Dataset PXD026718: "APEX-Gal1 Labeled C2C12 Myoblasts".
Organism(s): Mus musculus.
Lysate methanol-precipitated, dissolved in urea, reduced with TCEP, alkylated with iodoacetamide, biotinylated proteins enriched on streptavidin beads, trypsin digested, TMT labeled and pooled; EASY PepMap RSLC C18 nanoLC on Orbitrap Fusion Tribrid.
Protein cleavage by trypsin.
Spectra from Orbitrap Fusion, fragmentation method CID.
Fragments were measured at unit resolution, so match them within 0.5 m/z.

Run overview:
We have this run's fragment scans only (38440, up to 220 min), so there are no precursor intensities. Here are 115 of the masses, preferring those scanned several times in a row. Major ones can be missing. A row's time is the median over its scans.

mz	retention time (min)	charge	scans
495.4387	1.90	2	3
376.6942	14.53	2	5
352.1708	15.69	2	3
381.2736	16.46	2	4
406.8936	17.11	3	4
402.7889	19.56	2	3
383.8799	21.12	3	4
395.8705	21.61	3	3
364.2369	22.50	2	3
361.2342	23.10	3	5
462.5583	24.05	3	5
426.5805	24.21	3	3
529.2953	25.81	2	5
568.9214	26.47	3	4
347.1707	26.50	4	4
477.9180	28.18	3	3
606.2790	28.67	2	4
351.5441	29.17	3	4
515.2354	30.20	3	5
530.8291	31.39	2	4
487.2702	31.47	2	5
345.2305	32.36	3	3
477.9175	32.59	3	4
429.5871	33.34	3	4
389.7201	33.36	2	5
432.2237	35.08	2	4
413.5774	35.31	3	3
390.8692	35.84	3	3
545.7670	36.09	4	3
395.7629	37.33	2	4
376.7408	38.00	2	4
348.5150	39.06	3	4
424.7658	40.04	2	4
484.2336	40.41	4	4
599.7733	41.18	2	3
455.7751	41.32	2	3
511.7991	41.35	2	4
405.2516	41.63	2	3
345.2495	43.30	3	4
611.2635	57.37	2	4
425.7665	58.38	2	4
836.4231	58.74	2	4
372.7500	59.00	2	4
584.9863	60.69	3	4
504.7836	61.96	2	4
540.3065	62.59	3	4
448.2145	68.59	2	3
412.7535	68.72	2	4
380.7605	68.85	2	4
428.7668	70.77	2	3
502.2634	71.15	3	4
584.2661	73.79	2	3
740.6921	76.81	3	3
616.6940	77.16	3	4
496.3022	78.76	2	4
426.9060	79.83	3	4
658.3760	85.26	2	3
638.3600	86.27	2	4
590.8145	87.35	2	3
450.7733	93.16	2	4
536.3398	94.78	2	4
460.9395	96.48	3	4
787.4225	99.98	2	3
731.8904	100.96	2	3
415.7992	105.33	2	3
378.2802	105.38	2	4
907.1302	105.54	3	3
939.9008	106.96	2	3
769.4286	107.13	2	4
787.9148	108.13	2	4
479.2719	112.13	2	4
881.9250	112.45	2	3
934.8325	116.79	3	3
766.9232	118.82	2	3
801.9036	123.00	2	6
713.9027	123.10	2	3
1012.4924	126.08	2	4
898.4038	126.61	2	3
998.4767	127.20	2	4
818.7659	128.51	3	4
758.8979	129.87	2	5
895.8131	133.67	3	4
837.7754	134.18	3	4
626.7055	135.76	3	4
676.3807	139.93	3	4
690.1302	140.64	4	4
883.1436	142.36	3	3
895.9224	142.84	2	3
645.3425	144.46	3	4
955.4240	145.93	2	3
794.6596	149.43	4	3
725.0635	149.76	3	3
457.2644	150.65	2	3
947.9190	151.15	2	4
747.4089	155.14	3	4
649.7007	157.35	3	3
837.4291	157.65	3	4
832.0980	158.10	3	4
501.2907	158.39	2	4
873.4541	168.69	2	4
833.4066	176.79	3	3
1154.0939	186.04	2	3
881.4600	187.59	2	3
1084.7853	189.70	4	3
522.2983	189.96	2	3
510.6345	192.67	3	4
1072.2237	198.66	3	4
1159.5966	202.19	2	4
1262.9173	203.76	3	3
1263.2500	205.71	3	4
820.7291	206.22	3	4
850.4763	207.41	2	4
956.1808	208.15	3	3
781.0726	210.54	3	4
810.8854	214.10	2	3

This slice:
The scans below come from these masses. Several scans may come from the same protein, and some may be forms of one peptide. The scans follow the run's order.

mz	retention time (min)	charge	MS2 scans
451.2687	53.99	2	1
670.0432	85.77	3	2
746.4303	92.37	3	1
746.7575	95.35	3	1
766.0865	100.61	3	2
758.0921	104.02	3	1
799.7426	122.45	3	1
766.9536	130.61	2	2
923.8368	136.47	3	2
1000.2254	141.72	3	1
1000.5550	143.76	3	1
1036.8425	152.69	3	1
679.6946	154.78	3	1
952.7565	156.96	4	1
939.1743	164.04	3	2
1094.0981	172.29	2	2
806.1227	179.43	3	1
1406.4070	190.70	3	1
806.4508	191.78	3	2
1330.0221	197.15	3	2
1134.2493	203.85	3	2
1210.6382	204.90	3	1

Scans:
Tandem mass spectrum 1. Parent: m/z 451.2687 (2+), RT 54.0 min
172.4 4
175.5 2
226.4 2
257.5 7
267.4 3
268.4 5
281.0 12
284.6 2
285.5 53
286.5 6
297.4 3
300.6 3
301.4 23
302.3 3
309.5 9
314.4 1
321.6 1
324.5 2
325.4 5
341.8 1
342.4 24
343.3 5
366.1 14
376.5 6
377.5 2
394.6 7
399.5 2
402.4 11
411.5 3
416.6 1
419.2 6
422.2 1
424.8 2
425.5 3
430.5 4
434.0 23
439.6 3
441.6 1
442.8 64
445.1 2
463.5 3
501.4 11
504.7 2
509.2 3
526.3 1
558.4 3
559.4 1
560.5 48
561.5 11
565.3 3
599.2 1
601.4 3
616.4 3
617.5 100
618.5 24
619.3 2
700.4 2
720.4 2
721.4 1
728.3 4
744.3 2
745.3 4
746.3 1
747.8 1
Best hit: NGLGPSK[TMT6plex] [99%]
Protein: Fibronectin (Fn1, P11276)
Ion assignments:
mz,ion
172.4,b2
267.4,b3-18
268.4,b3-17
285.5,b3
309.5,y4^2
325.4,b4-17
342.4,b4
366.1,y5^2
376.5,y1
377.5,y1 M+1
442.8,precursor-18^2
463.5,y2
560.5,y3
561.5,y3 M+1
617.5,y4
618.5,y4 M+1

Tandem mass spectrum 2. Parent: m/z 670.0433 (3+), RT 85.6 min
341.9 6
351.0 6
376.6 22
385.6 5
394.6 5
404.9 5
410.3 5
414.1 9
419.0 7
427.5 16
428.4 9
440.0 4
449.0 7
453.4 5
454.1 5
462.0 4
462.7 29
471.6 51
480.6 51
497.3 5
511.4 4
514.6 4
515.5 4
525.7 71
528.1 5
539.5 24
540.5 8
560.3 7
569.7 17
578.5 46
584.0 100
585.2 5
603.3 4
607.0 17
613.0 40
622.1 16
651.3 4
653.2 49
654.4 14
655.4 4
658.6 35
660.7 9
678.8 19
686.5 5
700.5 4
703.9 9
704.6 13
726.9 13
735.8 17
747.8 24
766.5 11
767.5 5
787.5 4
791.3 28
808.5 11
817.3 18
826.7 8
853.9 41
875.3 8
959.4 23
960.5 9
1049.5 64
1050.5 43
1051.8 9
Best hit: GDSPASSK[TMT6plex]PVSINYK[TMT6plex] [99%]
Protein: Fibronectin (Fn1, P11276)
Ion assignments:
mz,ion
427.5,y5^2
480.6,b8^2
497.3,b6-18
525.7,y7^2
539.5,y2
540.5,y2 M+1
578.5,b10^2
584.0,y12^3
613.0,y13^3 or b11-18^2
622.1,b11^2
653.2,y3
654.4,y3 M+1
678.8,b12^2
703.9,y8^2
735.8,b13^2
747.8,y9^2
766.5,y4
767.5,y4 M+1
791.3,y10^2
817.3,b14^2
826.7,y11^2
875.3,y12^2
959.4,b8
960.5,b8 M+1
1049.5,y7
1050.5,y7 M+1

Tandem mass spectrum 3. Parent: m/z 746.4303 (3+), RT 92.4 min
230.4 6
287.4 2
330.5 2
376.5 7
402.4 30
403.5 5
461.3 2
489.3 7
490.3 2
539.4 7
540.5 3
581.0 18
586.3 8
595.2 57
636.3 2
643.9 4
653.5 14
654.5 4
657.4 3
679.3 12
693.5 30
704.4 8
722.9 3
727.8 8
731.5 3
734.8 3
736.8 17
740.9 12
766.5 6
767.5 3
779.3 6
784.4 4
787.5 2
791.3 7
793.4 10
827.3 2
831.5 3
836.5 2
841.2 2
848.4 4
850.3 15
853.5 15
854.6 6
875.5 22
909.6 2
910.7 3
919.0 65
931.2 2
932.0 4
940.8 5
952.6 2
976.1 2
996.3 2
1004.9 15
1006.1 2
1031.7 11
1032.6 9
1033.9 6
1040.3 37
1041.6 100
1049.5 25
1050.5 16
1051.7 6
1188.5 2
Against scan 2, the neutral mass is about 229.16 Da heavier. Recurring here: scan 2's y2, y3, y4, y7, y10^2 and y12^2. Moved by the same mass, divided by the ion's charge: that scan's b8^2 to 595.2, b11^2 to 736.8, b12^2 to 793.4, b13^2 to 850.3.
Best hit: [TMT6plex]-GDSPASSK[TMT6plex]PVSINYK[TMT6plex] [99%]
Protein: Fibronectin (Fn1, P11276)
Ion assignments:
mz,ion
402.4,b2
403.5,b2 M+1
461.3,a3
489.3,b3
490.3,b3 M+1
539.4,y2
540.5,y2 M+1
586.3,b4
595.2,b8^2
653.5,y3
654.5,y3 M+1
657.4,b5
736.8,b11^2
740.9,precursor-18^3
766.5,y4
767.5,y4 M+1
791.3,y10^2
793.4,b12^2
831.5,b7
850.3,b13^2
853.5,y5
854.6,y5 M+1
875.5,y12^2
919.0,y13^2
1031.7,y7-18
1049.5,y7
1050.5,y7 M+1

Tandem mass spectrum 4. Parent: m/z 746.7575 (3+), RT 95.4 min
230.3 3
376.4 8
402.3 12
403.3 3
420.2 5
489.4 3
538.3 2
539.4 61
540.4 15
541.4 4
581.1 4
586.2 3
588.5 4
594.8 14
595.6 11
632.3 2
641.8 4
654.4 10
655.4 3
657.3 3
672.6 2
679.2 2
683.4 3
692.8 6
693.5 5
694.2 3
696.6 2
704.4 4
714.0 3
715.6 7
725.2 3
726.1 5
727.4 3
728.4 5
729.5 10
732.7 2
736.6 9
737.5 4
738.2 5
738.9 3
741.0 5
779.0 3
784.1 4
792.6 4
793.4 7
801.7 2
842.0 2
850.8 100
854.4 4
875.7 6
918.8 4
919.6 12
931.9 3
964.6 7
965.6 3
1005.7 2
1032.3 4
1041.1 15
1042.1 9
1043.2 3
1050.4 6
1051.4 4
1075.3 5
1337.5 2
Relative to scan 3, this peptide measures about 0.98 Da heavier. The peaks in common include scan 3's b2, b3, b5, b8^2, b11^2, y2 and y12^2.
Best hit: [TMT6plex]-GDSPASSK[TMT6plex]PVSIN[Deamidated]YK[TMT6plex] [99%]
Protein: Fibronectin (Fn1, P11276)
Ion assignments:
mz,ion
376.4,y1
402.3,b2
403.3,b2 M+1
489.4,b3
539.4,y2
540.4,y2 M+1
594.8,b8^2
654.4,y3
655.4,y3 M+1
657.3,b5
736.6,b11^2
850.8,b13^2
875.7,y12^2

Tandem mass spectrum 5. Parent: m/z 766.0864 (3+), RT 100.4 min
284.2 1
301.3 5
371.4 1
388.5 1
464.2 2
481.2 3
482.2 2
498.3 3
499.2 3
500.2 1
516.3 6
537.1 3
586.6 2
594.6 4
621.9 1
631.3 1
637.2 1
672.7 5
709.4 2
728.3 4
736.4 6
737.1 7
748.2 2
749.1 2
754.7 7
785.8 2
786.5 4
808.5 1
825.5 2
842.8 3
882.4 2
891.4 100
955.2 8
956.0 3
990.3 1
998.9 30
Best hit: NGESQPLVQTAVTNIDRPK[TMT6plex] [99%]
Protein: Fibronectin (Fn1, P11276)
Ion assignments:
mz,ion
301.3,b3
498.3,b5-18
516.3,b5
537.1,y7^2
594.6,y14^3
672.7,y10^2
842.8,y13^2
891.4,y14^2
955.2,y15^2
998.9,y16^2

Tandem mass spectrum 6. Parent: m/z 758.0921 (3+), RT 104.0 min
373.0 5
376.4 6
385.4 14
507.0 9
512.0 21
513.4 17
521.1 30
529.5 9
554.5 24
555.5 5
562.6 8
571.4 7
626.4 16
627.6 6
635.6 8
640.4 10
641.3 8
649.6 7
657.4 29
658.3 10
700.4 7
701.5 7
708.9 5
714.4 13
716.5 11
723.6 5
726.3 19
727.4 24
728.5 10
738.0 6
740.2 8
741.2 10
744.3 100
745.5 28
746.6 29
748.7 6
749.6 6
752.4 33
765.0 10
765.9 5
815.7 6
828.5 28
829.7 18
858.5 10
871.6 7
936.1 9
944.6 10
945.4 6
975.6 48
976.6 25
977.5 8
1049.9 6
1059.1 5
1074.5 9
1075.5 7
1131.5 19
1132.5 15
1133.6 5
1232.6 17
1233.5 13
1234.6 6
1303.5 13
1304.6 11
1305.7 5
Best hit: GNQQSPK[TMT6plex]ATGVFTTLQPLR [99%]
Protein: Fibronectin (Fn1, P11276)
Ion assignments:
mz,ion
385.4,y3
513.4,y4
521.1,b8^2
554.5,y13^3
571.4,b9^2
626.4,y5
627.6,y5 M+1
640.4,b11-18^2
649.6,b11^2
727.4,y6
728.5,y6 M+1
752.4,precursor-18^3
828.5,y7
829.7,y7 M+1
944.6,b16^2
975.6,y8
976.6,y8 M+1
1049.9,b18^2
1074.5,y9
1075.5,y9 M+1
1131.5,y10
1132.5,y10 M+1
1232.6,y11
1233.5,y11 M+1

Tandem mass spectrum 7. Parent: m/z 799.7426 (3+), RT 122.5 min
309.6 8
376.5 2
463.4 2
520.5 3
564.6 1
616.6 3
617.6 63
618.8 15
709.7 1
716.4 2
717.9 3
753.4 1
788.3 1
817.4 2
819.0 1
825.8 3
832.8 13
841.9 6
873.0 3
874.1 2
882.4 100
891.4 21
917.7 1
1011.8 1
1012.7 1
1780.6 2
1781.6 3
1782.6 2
Best hit: ITYGETGGNSPVQEFTVPGSK[TMT6plex] [90%]
Protein: Fibronectin (Fn1, P11276)
Ion assignments:
mz,ion
309.6,y4^2
376.5,y1
463.4,y2
520.5,y3
617.6,y4
832.8,b16-18^2
841.9,b16^2
882.4,b17-18^2
891.4,b17^2

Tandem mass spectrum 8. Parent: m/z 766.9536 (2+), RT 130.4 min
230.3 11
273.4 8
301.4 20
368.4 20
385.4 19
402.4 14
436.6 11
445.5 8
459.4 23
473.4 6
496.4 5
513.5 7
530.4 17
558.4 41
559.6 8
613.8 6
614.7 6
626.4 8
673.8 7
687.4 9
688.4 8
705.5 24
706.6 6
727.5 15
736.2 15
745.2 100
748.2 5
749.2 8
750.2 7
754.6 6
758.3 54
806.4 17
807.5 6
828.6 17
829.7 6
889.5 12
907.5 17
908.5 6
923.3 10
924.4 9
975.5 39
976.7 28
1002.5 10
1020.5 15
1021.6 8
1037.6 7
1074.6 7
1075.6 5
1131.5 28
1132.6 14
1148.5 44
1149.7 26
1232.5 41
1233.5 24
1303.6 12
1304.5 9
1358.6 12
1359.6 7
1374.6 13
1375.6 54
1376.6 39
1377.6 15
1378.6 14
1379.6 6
Against scan 6, this peptide measures about 739.36 Da lighter. Shared peaks include that scan's y4, y5, y6, y7, y8, y9, y10 and y11.
Best hit: [TMT6plex]-ATGVFTTLQPLR [99%]
Protein: Fibronectin (Fn1, P11276)
Ion assignments:
mz,ion
273.4,a1
301.4,b1
368.4,y3-17
385.4,y3
402.4,b2
459.4,b3
496.4,y4-17
513.5,y4
530.4,a4
558.4,b4
559.6,b4 M+1
626.4,y5
687.4,b5-18
705.5,b5
706.6,b5 M+1
727.5,y6
758.3,precursor-18^2
806.4,b6
807.5,b6 M+1
828.6,y7
829.7,y7 M+1
889.5,b7-18
907.5,b7
908.5,b7 M+1
975.5,y8
1002.5,b8-18
1020.5,b8
1021.6,b8 M+1
1074.6,y9
1075.6,y9 M+1
1131.5,y10
1132.6,y10 M+1
1148.5,b9
1149.7,b9 M+1
1232.5,y11
1233.5,y11 M+1
1358.6,b11
1359.6,b11 M+1

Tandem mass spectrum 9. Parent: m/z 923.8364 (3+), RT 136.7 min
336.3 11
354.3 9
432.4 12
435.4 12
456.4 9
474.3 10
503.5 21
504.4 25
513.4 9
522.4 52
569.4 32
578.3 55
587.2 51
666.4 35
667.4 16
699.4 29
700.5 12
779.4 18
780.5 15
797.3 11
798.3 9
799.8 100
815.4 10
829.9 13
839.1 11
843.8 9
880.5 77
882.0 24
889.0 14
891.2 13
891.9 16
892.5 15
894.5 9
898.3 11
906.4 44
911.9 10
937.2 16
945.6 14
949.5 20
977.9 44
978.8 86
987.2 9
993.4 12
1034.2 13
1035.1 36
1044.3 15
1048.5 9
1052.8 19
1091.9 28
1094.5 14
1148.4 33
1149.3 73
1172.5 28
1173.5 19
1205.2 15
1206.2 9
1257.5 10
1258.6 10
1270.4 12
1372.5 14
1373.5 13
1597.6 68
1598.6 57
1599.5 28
Best hit: STATINNIK[TMT6plex]PGADYTITLYAVTGR [99%]
Protein: Fibronectin (Fn1, P11276)
Ion assignments:
mz,ion
432.4,y4
456.4,b5-18
474.3,b5
503.5,y5
587.2,b9^2
666.4,y6
667.4,y6 M+1
699.4,b12^2
779.4,y7
799.8,y15^2
815.4,b8
880.5,y8
889.0,b15^2
945.6,b16^2
977.9,y16^2
987.2,b17-18^2
993.4,y9
1052.8,b18^2
1091.9,y18^2
1094.5,y10
1148.4,y19^2
1172.5,b9
1173.5,b9 M+1
1205.2,y20^2
1257.5,y11
1258.6,y11 M+1
1597.6,y15
1598.6,y15 M+1

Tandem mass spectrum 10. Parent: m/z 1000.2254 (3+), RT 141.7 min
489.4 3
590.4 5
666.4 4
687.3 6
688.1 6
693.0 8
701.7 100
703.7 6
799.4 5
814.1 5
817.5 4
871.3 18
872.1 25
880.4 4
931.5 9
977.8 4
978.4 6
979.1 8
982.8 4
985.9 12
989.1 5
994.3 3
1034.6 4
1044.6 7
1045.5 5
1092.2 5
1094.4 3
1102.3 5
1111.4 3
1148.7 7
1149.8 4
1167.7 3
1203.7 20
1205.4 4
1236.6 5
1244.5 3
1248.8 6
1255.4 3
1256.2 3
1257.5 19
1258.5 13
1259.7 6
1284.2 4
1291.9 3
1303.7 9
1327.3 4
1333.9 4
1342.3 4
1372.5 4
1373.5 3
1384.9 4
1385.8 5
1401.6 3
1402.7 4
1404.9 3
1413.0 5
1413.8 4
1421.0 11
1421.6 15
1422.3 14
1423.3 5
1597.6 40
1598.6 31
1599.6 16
Against scan 9, this peptide measures about 229.17 Da heavier. Shared peaks include that scan's y6, y8, y11, y15, y19^2 and y20^2. Moved by the same mass, divided by the ion's charge: scan 9's b8 to 1044.6, b9^2 to 701.7, b12^2 to 814.1.
Best hit: [TMT6plex]-STATINNIK[TMT6plex]PGADYTITLYAVTGR [99%]
Protein: Fibronectin (Fn1, P11276)
Ion assignments:
mz,ion
489.4,b3
590.4,b4
666.4,y6
701.7,b9^2
814.1,b12^2
817.5,b6
871.3,b13^2
880.4,y8
931.5,b7
1034.6,y17^2
1044.6,b8
1045.5,b8 M+1
1148.7,y19^2
1205.4,y20^2
1248.8,b19^2
1257.5,y11
1258.5,y11 M+1
1284.2,b20^2
1333.9,b21^2
1372.5,y12
1373.5,y12 M+1
1413.0,b23^2
1597.6,y15
1598.6,y15 M+1

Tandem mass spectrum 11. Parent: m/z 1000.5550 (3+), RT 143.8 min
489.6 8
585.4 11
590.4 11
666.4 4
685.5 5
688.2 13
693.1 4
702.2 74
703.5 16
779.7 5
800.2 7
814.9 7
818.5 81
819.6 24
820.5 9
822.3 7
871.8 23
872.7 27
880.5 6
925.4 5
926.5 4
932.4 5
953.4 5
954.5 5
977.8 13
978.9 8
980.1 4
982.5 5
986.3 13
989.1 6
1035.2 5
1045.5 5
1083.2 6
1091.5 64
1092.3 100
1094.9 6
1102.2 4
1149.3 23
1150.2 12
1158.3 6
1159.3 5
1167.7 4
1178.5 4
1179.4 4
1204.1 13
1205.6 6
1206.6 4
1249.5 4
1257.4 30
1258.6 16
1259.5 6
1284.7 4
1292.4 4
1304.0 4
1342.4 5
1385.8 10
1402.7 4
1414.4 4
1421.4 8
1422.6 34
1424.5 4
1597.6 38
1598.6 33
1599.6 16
Against scan 10, this peptide measures about 0.99 Da heavier. Shared peaks include scan 10's b4, b9^2, b13^2, b20^2, y6 and y8.
Best hit: [TMT6plex]-STATIN[Deamidated]NIK[TMT6plex]PGADYTITLYAVTGR [98%]
Protein: Fibronectin (Fn1, P11276)
Ion assignments:
mz,ion
590.4,b4
666.4,y6
685.5,b5-18
702.2,b9^2
703.5,b5
818.5,b6
819.6,b6 M+1
871.8,b13^2
880.5,y8
932.4,b7
977.8,y16^2
1045.5,b8
1091.5,y18^2
1102.2,b17-18^2
1149.3,y19^2
1167.7,b18^2
1284.7,b20^2
1342.4,y23^2
1385.8,b9-17

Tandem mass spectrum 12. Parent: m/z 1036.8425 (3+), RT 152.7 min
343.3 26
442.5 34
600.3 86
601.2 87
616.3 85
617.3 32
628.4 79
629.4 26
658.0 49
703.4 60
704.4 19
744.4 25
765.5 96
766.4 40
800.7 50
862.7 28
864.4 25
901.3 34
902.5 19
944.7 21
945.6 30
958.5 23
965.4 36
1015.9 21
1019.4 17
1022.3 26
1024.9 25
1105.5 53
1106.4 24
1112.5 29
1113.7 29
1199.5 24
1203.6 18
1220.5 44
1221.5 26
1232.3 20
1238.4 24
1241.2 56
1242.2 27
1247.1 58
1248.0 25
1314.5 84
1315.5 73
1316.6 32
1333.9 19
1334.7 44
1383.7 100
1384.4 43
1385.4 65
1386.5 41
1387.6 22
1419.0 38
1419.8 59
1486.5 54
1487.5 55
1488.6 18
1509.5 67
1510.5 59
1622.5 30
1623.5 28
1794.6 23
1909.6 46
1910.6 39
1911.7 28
Best hit: [TMT6plex]-TGLDSPTGFDSSDITAN[Deamidated]SFTVHWVAPR [95%]
Protein: Fibronectin (Fn1, P11276)
Ion assignments:
mz,ion
343.3,y3
442.5,y4
600.3,y10^2
616.3,b4
617.3,b4 M+1
628.4,y5
629.4,y5 M+1
658.0,y11^2
703.4,b5
704.4,b5 M+1
744.4,y13^2
765.5,y6
766.4,y6 M+1
800.7,y14^2
862.7,b15^2
864.4,y7
901.3,b7 or y16^2
944.7,y17^2
958.5,b8
965.4,y8
1105.5,b9
1106.4,b9 M+1
1112.5,y9
1199.5,y10
1203.6,y22^2
1220.5,b10
1221.5,b10 M+1
1238.4,y23-18^2 or y23-17^2
1241.2,b22^2
1247.1,y23^2
1314.5,y11
1315.5,y11 M+1
1333.9,b23^2
1383.7,b24^2
1385.4,y12
1386.5,y12 M+1
1419.0,b25^2
1486.5,y13
1487.5,y13 M+1
1509.5,b13
1510.5,b13 M+1
1622.5,b14
1623.5,b14 M+1
1794.6,b16
1909.6,b17
1910.6,b17 M+1

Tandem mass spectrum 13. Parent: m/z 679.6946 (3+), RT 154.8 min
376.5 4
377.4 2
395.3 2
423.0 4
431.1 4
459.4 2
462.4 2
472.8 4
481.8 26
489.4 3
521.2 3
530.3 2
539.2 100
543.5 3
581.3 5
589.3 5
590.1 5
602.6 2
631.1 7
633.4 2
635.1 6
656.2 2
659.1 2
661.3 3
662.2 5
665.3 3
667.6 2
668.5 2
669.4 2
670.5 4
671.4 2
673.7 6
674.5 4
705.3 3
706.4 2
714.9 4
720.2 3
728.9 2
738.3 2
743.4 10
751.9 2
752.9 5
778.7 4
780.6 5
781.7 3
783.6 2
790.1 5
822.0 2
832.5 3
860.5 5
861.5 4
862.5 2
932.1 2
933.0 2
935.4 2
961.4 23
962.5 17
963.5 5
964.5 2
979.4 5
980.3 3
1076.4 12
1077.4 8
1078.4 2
Best hit: [TMT6plex]-VTIMWTPPDSVVSGYR [99%]
Protein: Fibronectin (Fn1, P11276)
Ion assignments:
mz,ion
539.2,y10^2
581.3,y5
589.3,y11^2
860.5,b5
861.5,b5 M+1
961.4,b6
962.5,b6 M+1
979.4,y9
980.3,y9 M+1
1076.4,y10
1077.4,y10 M+1

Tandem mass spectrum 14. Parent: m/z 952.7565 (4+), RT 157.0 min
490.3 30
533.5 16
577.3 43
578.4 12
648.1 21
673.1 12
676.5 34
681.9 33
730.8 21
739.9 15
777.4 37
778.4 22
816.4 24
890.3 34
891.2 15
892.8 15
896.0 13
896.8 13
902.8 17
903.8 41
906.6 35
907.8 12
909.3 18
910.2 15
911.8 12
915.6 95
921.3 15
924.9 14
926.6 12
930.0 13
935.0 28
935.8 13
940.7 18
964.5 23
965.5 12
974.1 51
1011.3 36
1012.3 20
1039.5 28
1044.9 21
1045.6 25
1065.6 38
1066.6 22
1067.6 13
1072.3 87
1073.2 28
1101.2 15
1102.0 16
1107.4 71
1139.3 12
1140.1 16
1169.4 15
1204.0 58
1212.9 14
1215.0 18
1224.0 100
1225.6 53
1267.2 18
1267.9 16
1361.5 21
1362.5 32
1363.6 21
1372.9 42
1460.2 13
Best hit: DAPIVNRVVTPLSPPTNLHLEANPDTGVLTVSWER [90%]
Protein: Fibronectin (Fn1, P11276)
Ion assignments:
mz,ion
490.3,y3
533.5,b10^2
577.3,y4
578.4,y4 M+1
676.5,y5
681.9,b13^2
777.4,y6
778.4,y6 M+1
890.3,y7
891.2,y7 M+1
940.7,b27^3
964.5,b9
965.5,b9 M+1
1011.3,b19^2 or b29^3
1065.6,b10
1066.6,b10 M+1
1224.0,y22^2
1225.6,b23^2
1267.2,y23^2
1362.5,b13
1363.6,b13 M+1
1460.2,b28^2

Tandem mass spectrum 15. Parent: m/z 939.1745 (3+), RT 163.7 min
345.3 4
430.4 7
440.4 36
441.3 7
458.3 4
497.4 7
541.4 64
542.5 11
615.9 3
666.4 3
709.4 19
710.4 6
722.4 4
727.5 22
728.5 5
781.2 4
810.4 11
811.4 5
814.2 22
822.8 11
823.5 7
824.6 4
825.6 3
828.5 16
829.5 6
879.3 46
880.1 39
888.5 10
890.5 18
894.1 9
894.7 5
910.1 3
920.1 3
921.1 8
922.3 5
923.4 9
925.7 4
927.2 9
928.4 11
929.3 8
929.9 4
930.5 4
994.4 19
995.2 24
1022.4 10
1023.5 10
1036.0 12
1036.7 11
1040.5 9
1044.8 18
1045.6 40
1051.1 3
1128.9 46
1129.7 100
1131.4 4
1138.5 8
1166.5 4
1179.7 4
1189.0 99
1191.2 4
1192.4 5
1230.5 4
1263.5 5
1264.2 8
Best hit: [TMT6plex]-SIPPYNTEVTETTIVITWTPAPR [90%]
Protein: Fibronectin (Fn1, P11276)
Ion assignments:
mz,ion
430.4,b2
440.4,y4
441.3,y4 M+1
541.4,y5
542.5,y5 M+1
709.4,y6-18
727.5,y6
728.5,y6 M+1
828.5,y7
829.5,y7 M+1
888.5,b14^2
1040.5,y9
1189.0,b19^2

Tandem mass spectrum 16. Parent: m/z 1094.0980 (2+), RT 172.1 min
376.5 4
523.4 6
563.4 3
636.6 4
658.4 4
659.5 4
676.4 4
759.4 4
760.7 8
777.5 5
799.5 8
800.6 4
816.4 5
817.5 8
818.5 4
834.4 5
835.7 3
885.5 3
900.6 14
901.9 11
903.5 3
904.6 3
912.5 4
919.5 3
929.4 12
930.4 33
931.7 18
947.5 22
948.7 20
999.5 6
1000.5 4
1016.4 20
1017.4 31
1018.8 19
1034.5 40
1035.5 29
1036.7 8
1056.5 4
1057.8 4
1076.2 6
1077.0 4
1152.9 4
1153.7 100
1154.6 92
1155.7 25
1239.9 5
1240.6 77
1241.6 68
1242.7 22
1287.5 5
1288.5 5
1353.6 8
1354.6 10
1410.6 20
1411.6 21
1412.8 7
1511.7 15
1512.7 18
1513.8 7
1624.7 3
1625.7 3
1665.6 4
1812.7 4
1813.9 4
Best hit: NTFAEITGLSPGVTYLFK[TMT6plex] [99%]
Protein: Fibronectin (Fn1, P11276)
Ion assignments:
mz,ion
376.5,y1
523.4,y2
563.4,b5
636.6,y3
658.4,b6-18
659.5,b6-17
676.4,b6
759.4,b7-18
777.5,b7
799.5,y4
800.6,y4 M+1
816.4,b8-18
817.5,b8-17
818.5,b8-17 M+1
834.4,b8
900.6,y5
919.5,a9
929.4,b9-18
930.4,b9-17
947.5,b9
999.5,y6
1000.5,y6 M+1
1016.4,b10-18
1017.4,b10-17
1034.5,b10
1035.5,b10 M+1
1056.5,y7
1153.7,y8
1154.6,y8 M+1
1240.6,y9
1241.6,y9 M+1
1287.5,b13
1288.5,b13 M+1
1353.6,y10
1410.6,y11
1411.6,y11 M+1
1511.7,y12
1512.7,y12 M+1

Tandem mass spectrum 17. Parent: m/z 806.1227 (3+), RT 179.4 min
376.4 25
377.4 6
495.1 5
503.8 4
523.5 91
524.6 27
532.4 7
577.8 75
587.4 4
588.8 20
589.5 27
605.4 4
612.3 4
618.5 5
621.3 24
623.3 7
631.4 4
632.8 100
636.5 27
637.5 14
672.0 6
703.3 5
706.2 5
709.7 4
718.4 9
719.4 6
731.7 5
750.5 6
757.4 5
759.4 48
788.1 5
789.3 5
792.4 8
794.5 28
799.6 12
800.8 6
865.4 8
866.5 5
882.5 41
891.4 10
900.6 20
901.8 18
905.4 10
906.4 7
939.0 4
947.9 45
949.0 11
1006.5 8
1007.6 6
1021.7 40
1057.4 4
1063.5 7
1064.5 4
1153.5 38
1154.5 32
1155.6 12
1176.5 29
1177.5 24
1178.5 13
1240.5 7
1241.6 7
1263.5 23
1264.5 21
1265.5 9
Relative to scan 16, the neutral mass is about 229.16 Da heavier. The peaks in common include scan 16's y1, y2, y3, y4, y5 and y8. Moved by the same mass: that scan's b5 to 792.4, b6 to 905.4, b7 to 1006.5, b8 to 1063.5, b9 to 1176.5.
Best hit: [TMT6plex]-NTFAEITGLSPGVTYLFK[TMT6plex] [99%]
Protein: Fibronectin (Fn1, P11276)
Ion assignments:
mz,ion
376.4,y1
377.4,y1 M+1
523.5,y2
524.6,y2 M+1
577.8,y8^2
588.8,b9^2
621.3,y9^2
632.8,b10^2
636.5,y3
637.5,y3 M+1
672.0,b11-18^2
706.2,y11^2
759.4,b13^2
792.4,b5
799.6,y4
891.4,b15^2
900.6,y5
905.4,b6
947.9,b16^2
1006.5,b7
1007.6,b7 M+1
1063.5,b8
1064.5,b8 M+1
1153.5,y8
1154.5,y8 M+1
1176.5,b9
1177.5,b9 M+1
1263.5,b10
1264.5,b10 M+1

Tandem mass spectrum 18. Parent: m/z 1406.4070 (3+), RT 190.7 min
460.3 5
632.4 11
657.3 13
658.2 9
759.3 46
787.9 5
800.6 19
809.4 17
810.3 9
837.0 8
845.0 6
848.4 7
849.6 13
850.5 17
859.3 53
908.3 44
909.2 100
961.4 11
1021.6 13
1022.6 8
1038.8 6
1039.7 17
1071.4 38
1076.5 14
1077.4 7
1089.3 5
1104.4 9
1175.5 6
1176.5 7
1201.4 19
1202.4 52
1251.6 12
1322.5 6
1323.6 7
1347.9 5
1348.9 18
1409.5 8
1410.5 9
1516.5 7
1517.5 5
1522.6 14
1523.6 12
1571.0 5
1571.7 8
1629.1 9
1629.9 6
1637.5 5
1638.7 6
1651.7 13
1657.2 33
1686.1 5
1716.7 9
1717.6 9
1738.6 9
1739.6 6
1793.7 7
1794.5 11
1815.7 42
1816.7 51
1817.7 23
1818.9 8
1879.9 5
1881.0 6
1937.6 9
Best hit: [TMT6plex]-DDK[TMT6plex]ESAPISDTVVPEVPQLTDLSFVDITDSSIGLR [99%]
Protein: Fibronectin (Fn1, P11276)
Ion assignments:
mz,ion
460.3,b2
632.4,y6
759.3,b10^2
809.4,b11^2
848.4,y8
859.3,b12^2
908.3,b13^2
961.4,y9
1021.6,b15^2
1038.8,y19^2
1071.4,b16^2
1076.5,y10
1077.4,y10 M+1
1104.4,b6
1175.5,y11
1201.4,b7 or y22^2
1251.6,y23^2
1322.5,y12
1409.5,y13
1516.5,b10
1517.5,b10 M+1
1522.6,y14
1523.6,y14 M+1
1571.7,b25^2
1629.1,b26^2
1637.5,y15
1638.7,y15 M+1
1716.7,b12
1717.6,b12 M+1
1738.6,y16
1739.6,y16 M+1
1815.7,b13
1816.7,b13 M+1

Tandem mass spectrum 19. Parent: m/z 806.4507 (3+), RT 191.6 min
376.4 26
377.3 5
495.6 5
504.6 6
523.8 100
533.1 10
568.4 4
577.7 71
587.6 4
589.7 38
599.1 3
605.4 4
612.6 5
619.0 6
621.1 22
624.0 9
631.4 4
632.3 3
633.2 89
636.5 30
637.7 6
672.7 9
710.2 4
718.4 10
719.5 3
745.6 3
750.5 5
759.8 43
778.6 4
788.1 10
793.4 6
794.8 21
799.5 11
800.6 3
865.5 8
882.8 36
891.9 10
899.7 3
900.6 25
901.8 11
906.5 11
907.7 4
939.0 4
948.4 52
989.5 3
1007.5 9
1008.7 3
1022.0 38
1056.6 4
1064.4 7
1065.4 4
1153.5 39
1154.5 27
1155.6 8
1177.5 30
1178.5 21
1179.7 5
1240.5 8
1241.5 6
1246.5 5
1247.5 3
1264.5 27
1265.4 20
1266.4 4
Relative to scan 17, this peptide measures about 0.98 Da heavier. Shared peaks include scan 17's b15^2, y1, y3, y4, y5, y8, y8^2 and y9^2.
Best hit: [TMT6plex]-N[Deamidated]TFAEITGLSPGVTYLFK[TMT6plex] [90%]
Protein: Fibronectin (Fn1, P11276)
Ion assignments:
mz,ion
376.4,y1
377.3,y1 M+1
533.1,b8^2
577.7,y8^2
589.7,b9^2
621.1,y9^2
624.0,b10-18^2
633.2,b10^2
636.5,y3
637.7,y3 M+1
672.7,b11-18^2
750.5,b13-18^2
759.8,b13^2
793.4,b5
799.5,y4
800.6,y4 M+1
882.8,b15-18^2
891.9,b15^2
900.6,y5
906.5,b6
907.7,b6 M+1
939.0,b16-18^2
948.4,b16^2
989.5,b7-18
1007.5,b7
1022.0,b17^2
1056.6,y7
1064.4,b8
1065.4,b8 M+1
1153.5,y8
1154.5,y8 M+1
1177.5,b9
1178.5,b9 M+1
1240.5,y9
1241.5,y9 M+1
1264.5,b10
1265.4,b10 M+1

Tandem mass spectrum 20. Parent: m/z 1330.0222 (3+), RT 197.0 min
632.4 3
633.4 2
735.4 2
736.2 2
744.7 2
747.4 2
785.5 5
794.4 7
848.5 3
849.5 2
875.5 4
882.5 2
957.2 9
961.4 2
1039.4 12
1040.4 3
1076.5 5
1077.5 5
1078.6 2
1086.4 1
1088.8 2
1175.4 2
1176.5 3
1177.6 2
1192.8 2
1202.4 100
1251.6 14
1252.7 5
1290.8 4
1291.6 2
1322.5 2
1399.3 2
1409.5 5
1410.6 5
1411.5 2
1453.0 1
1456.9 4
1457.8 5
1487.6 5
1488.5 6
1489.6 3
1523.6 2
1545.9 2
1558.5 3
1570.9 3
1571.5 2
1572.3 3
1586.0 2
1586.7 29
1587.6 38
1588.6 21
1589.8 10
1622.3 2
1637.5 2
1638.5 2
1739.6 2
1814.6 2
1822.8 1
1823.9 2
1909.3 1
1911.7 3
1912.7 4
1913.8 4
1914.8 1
Against scan 18, this peptide measures about 229.15 Da lighter. Shared peaks include scan 18's y6, y8, y10, y13 and y23^2. Moved by the same mass, divided by the ion's charge: that scan's b6 to 875.5, b12 to 1487.6, b13 to 1586.7, b25^2 to 1456.9.
Best hit: DDK[TMT6plex]ESAPISDTVVPEVPQLTDLSFVDITDSSIGLR [90%]
Protein: Fibronectin (Fn1, P11276)
Ion assignments:
mz,ion
632.4,y6
848.5,y8
849.5,y8 M+1
875.5,b6
1039.4,y19^2
1076.5,y10
1088.8,y20^2
1251.6,y23^2
1409.5,y13
1410.6,y13 M+1
1456.9,b25^2
1487.6,b12
1570.9,b27^2
1586.7,b13
1911.7,b16

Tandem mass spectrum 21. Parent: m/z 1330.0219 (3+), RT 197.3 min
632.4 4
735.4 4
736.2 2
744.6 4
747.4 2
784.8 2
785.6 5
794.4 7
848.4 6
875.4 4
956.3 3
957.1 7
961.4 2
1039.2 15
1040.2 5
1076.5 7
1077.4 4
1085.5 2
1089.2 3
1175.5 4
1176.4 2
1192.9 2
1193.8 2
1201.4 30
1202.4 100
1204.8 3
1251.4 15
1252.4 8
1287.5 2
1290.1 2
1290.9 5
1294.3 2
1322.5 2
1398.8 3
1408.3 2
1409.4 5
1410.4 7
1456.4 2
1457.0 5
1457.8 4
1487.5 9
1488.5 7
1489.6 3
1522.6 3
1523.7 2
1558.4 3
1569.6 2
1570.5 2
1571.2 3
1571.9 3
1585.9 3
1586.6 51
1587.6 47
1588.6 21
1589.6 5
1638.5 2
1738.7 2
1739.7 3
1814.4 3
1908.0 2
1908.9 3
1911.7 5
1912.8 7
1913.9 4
Same precursor as scan 20 and at about the same time. Recurring here: scan 20's b12, b13, b16, y6, y8, y10, y19^2 and y23^2.
Best hit: DDK[TMT6plex]ESAPISDTVVPEVPQLTDLSFVDITDSSIGLR [99%]
Protein: Fibronectin (Fn1, P11276)
Ion assignments:
mz,ion
632.4,y6
747.4,y7
848.4,y8
875.4,b6
961.4,y9
1039.2,y19^2
1076.5,y10
1077.4,y10 M+1
1085.5,b8
1175.5,y11
1176.4,y11 M+1
1201.4,y22^2
1251.4,y23^2
1287.5,b10
1322.5,y12
1487.5,b12
1488.5,b12 M+1
1522.6,y14
1523.7,y14 M+1
1586.6,b13
1587.6,b13 M+1
1738.7,y16
1739.7,y16 M+1
1911.7,b16

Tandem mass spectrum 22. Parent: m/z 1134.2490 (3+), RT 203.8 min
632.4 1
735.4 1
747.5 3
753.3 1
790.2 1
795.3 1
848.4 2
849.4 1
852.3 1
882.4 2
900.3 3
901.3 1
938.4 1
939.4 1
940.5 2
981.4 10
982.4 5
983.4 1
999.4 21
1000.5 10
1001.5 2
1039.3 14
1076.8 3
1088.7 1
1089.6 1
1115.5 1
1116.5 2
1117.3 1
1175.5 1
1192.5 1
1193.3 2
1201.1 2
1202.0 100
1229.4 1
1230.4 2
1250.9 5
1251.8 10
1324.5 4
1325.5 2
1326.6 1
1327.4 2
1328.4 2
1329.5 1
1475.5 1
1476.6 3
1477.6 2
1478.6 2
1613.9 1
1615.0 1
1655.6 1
Against scan 21, the neutral mass is about 587.32 Da lighter. Shared peaks include that scan's y7, y8, y10, y19^2 and y23^2. Moved by the same mass: that scan's b12 to 900.3 (b9 here), b13 to 999.4 (b10 here), b16 to 1324.5 (b13 here).
Best hit: ESAPISDTVVPEVPQLTDLSFVDITDSSIGLR [90%]
Protein: Fibronectin (Fn1, P11276)
Ion assignments:
mz,ion
747.5,y7
848.4,y8
849.4,y8 M+1
900.3,b9
901.3,b9 M+1
981.4,b10-18 or y18-18^2
999.4,b10
1000.5,b10 M+1
1039.3,y19^2
1076.8,y10
1202.0,y22^2
1250.9,y23^2
1324.5,b13
1325.5,b13 M+1

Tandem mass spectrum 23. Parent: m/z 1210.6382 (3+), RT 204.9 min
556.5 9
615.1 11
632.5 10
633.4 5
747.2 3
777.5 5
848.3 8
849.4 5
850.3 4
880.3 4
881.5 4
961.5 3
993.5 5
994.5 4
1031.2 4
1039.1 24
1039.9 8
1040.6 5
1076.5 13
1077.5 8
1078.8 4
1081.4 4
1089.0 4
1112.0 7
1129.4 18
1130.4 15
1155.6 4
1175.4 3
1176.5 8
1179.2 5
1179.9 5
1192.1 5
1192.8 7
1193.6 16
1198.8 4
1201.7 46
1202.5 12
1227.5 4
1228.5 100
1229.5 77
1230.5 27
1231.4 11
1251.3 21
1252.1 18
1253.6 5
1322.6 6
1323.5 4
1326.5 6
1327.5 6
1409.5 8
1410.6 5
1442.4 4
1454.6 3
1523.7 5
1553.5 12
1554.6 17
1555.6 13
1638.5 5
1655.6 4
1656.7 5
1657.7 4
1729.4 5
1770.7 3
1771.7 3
Against scan 22, this peptide measures about 229.17 Da heavier. Recurring here: that scan's y7, y8, y10, y19^2, y22^2 and y23^2. Shifted by that mass: that scan's b9 to 1129.4, b10 to 1228.5, b13 to 1553.5.
Best hit: [TMT6plex]-ESAPISDTVVPEVPQLTDLSFVDITDSSIGLR [90%]
Protein: Fibronectin (Fn1, P11276)
Ion assignments:
mz,ion
615.1,y6-17 or b10^2
632.5,y6
633.4,y6 M+1
747.2,y7
848.3,y8
849.4,y8 M+1
961.5,y9
1039.1,y19^2
1076.5,y10
1077.5,y10 M+1
1129.4,b9
1130.4,b9 M+1
1175.4,y11
1201.7,y22^2
1228.5,b10
1229.5,b10 M+1
1251.3,y23^2
1322.6,y12
1323.5,y12 M+1
1409.5,y13
1410.6,y13 M+1
1454.6,b12
1553.5,b13

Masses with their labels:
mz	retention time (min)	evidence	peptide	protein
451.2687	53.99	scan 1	NGLGPSK[TMT6plex]	Fn1
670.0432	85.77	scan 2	GDSPASSK[TMT6plex]PVSINYK[TMT6plex]	Fn1
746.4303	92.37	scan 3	[TMT6plex]-GDSPASSK[TMT6plex]PVSINYK[TMT6plex]	Fn1
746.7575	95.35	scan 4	[TMT6plex]-GDSPASSK[TMT6plex]PVSIN[Deamidated]YK[TMT6plex]	Fn1
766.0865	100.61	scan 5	NGESQPLVQTAVTNIDRPK[TMT6plex]	Fn1
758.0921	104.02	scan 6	GNQQSPK[TMT6plex]ATGVFTTLQPLR	Fn1
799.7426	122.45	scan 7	ITYGETGGNSPVQEFTVPGSK[TMT6plex]	Fn1
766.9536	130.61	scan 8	[TMT6plex]-ATGVFTTLQPLR	Fn1
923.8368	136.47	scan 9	STATINNIK[TMT6plex]PGADYTITLYAVTGR	Fn1
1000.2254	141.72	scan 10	[TMT6plex]-STATINNIK[TMT6plex]PGADYTITLYAVTGR	Fn1
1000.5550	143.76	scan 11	[TMT6plex]-STATIN[Deamidated]NIK[TMT6plex]PGADYTITLYAVTGR	Fn1
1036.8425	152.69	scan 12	[TMT6plex]-TGLDSPTGFDSSDITAN[Deamidated]SFTVHWVAPR	Fn1
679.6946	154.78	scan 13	[TMT6plex]-VTIMWTPPDSVVSGYR	Fn1
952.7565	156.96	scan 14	DAPIVNRVVTPLSPPTNLHLEANPDTGVLTVSWER	Fn1
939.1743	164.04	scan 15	[TMT6plex]-SIPPYNTEVTETTIVITWTPAPR	Fn1
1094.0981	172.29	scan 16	NTFAEITGLSPGVTYLFK[TMT6plex]	Fn1
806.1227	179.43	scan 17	[TMT6plex]-NTFAEITGLSPGVTYLFK[TMT6plex]	Fn1
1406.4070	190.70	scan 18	[TMT6plex]-DDK[TMT6plex]ESAPISDTVVPEVPQLTDLSFVDITDSSIGLR	Fn1
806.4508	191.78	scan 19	[TMT6plex]-N[Deamidated]TFAEITGLSPGVTYLFK[TMT6plex]	Fn1
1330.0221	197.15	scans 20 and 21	DDK[TMT6plex]ESAPISDTVVPEVPQLTDLSFVDITDSSIGLR	Fn1
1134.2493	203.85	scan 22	ESAPISDTVVPEVPQLTDLSFVDITDSSIGLR	Fn1
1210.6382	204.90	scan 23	[TMT6plex]-ESAPISDTVVPEVPQLTDLSFVDITDSSIGLR	Fn1

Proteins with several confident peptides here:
- Scans 1, 2, 3, 4, 5, 6, 7, 8, 9, 10, 11, 12, 13, 14, 15, 16, 17, 18, 19, 20, 21, 22 and 23: 14 peptides of Fibronectin (Fn1, P11276). These scans cover residues 922-937, 958-975, 1070-1111, 1162-1196, 1251-1285, 1446-1472, 1570-1629, 1670-1676 and 1708-1726 of its 2477 residues.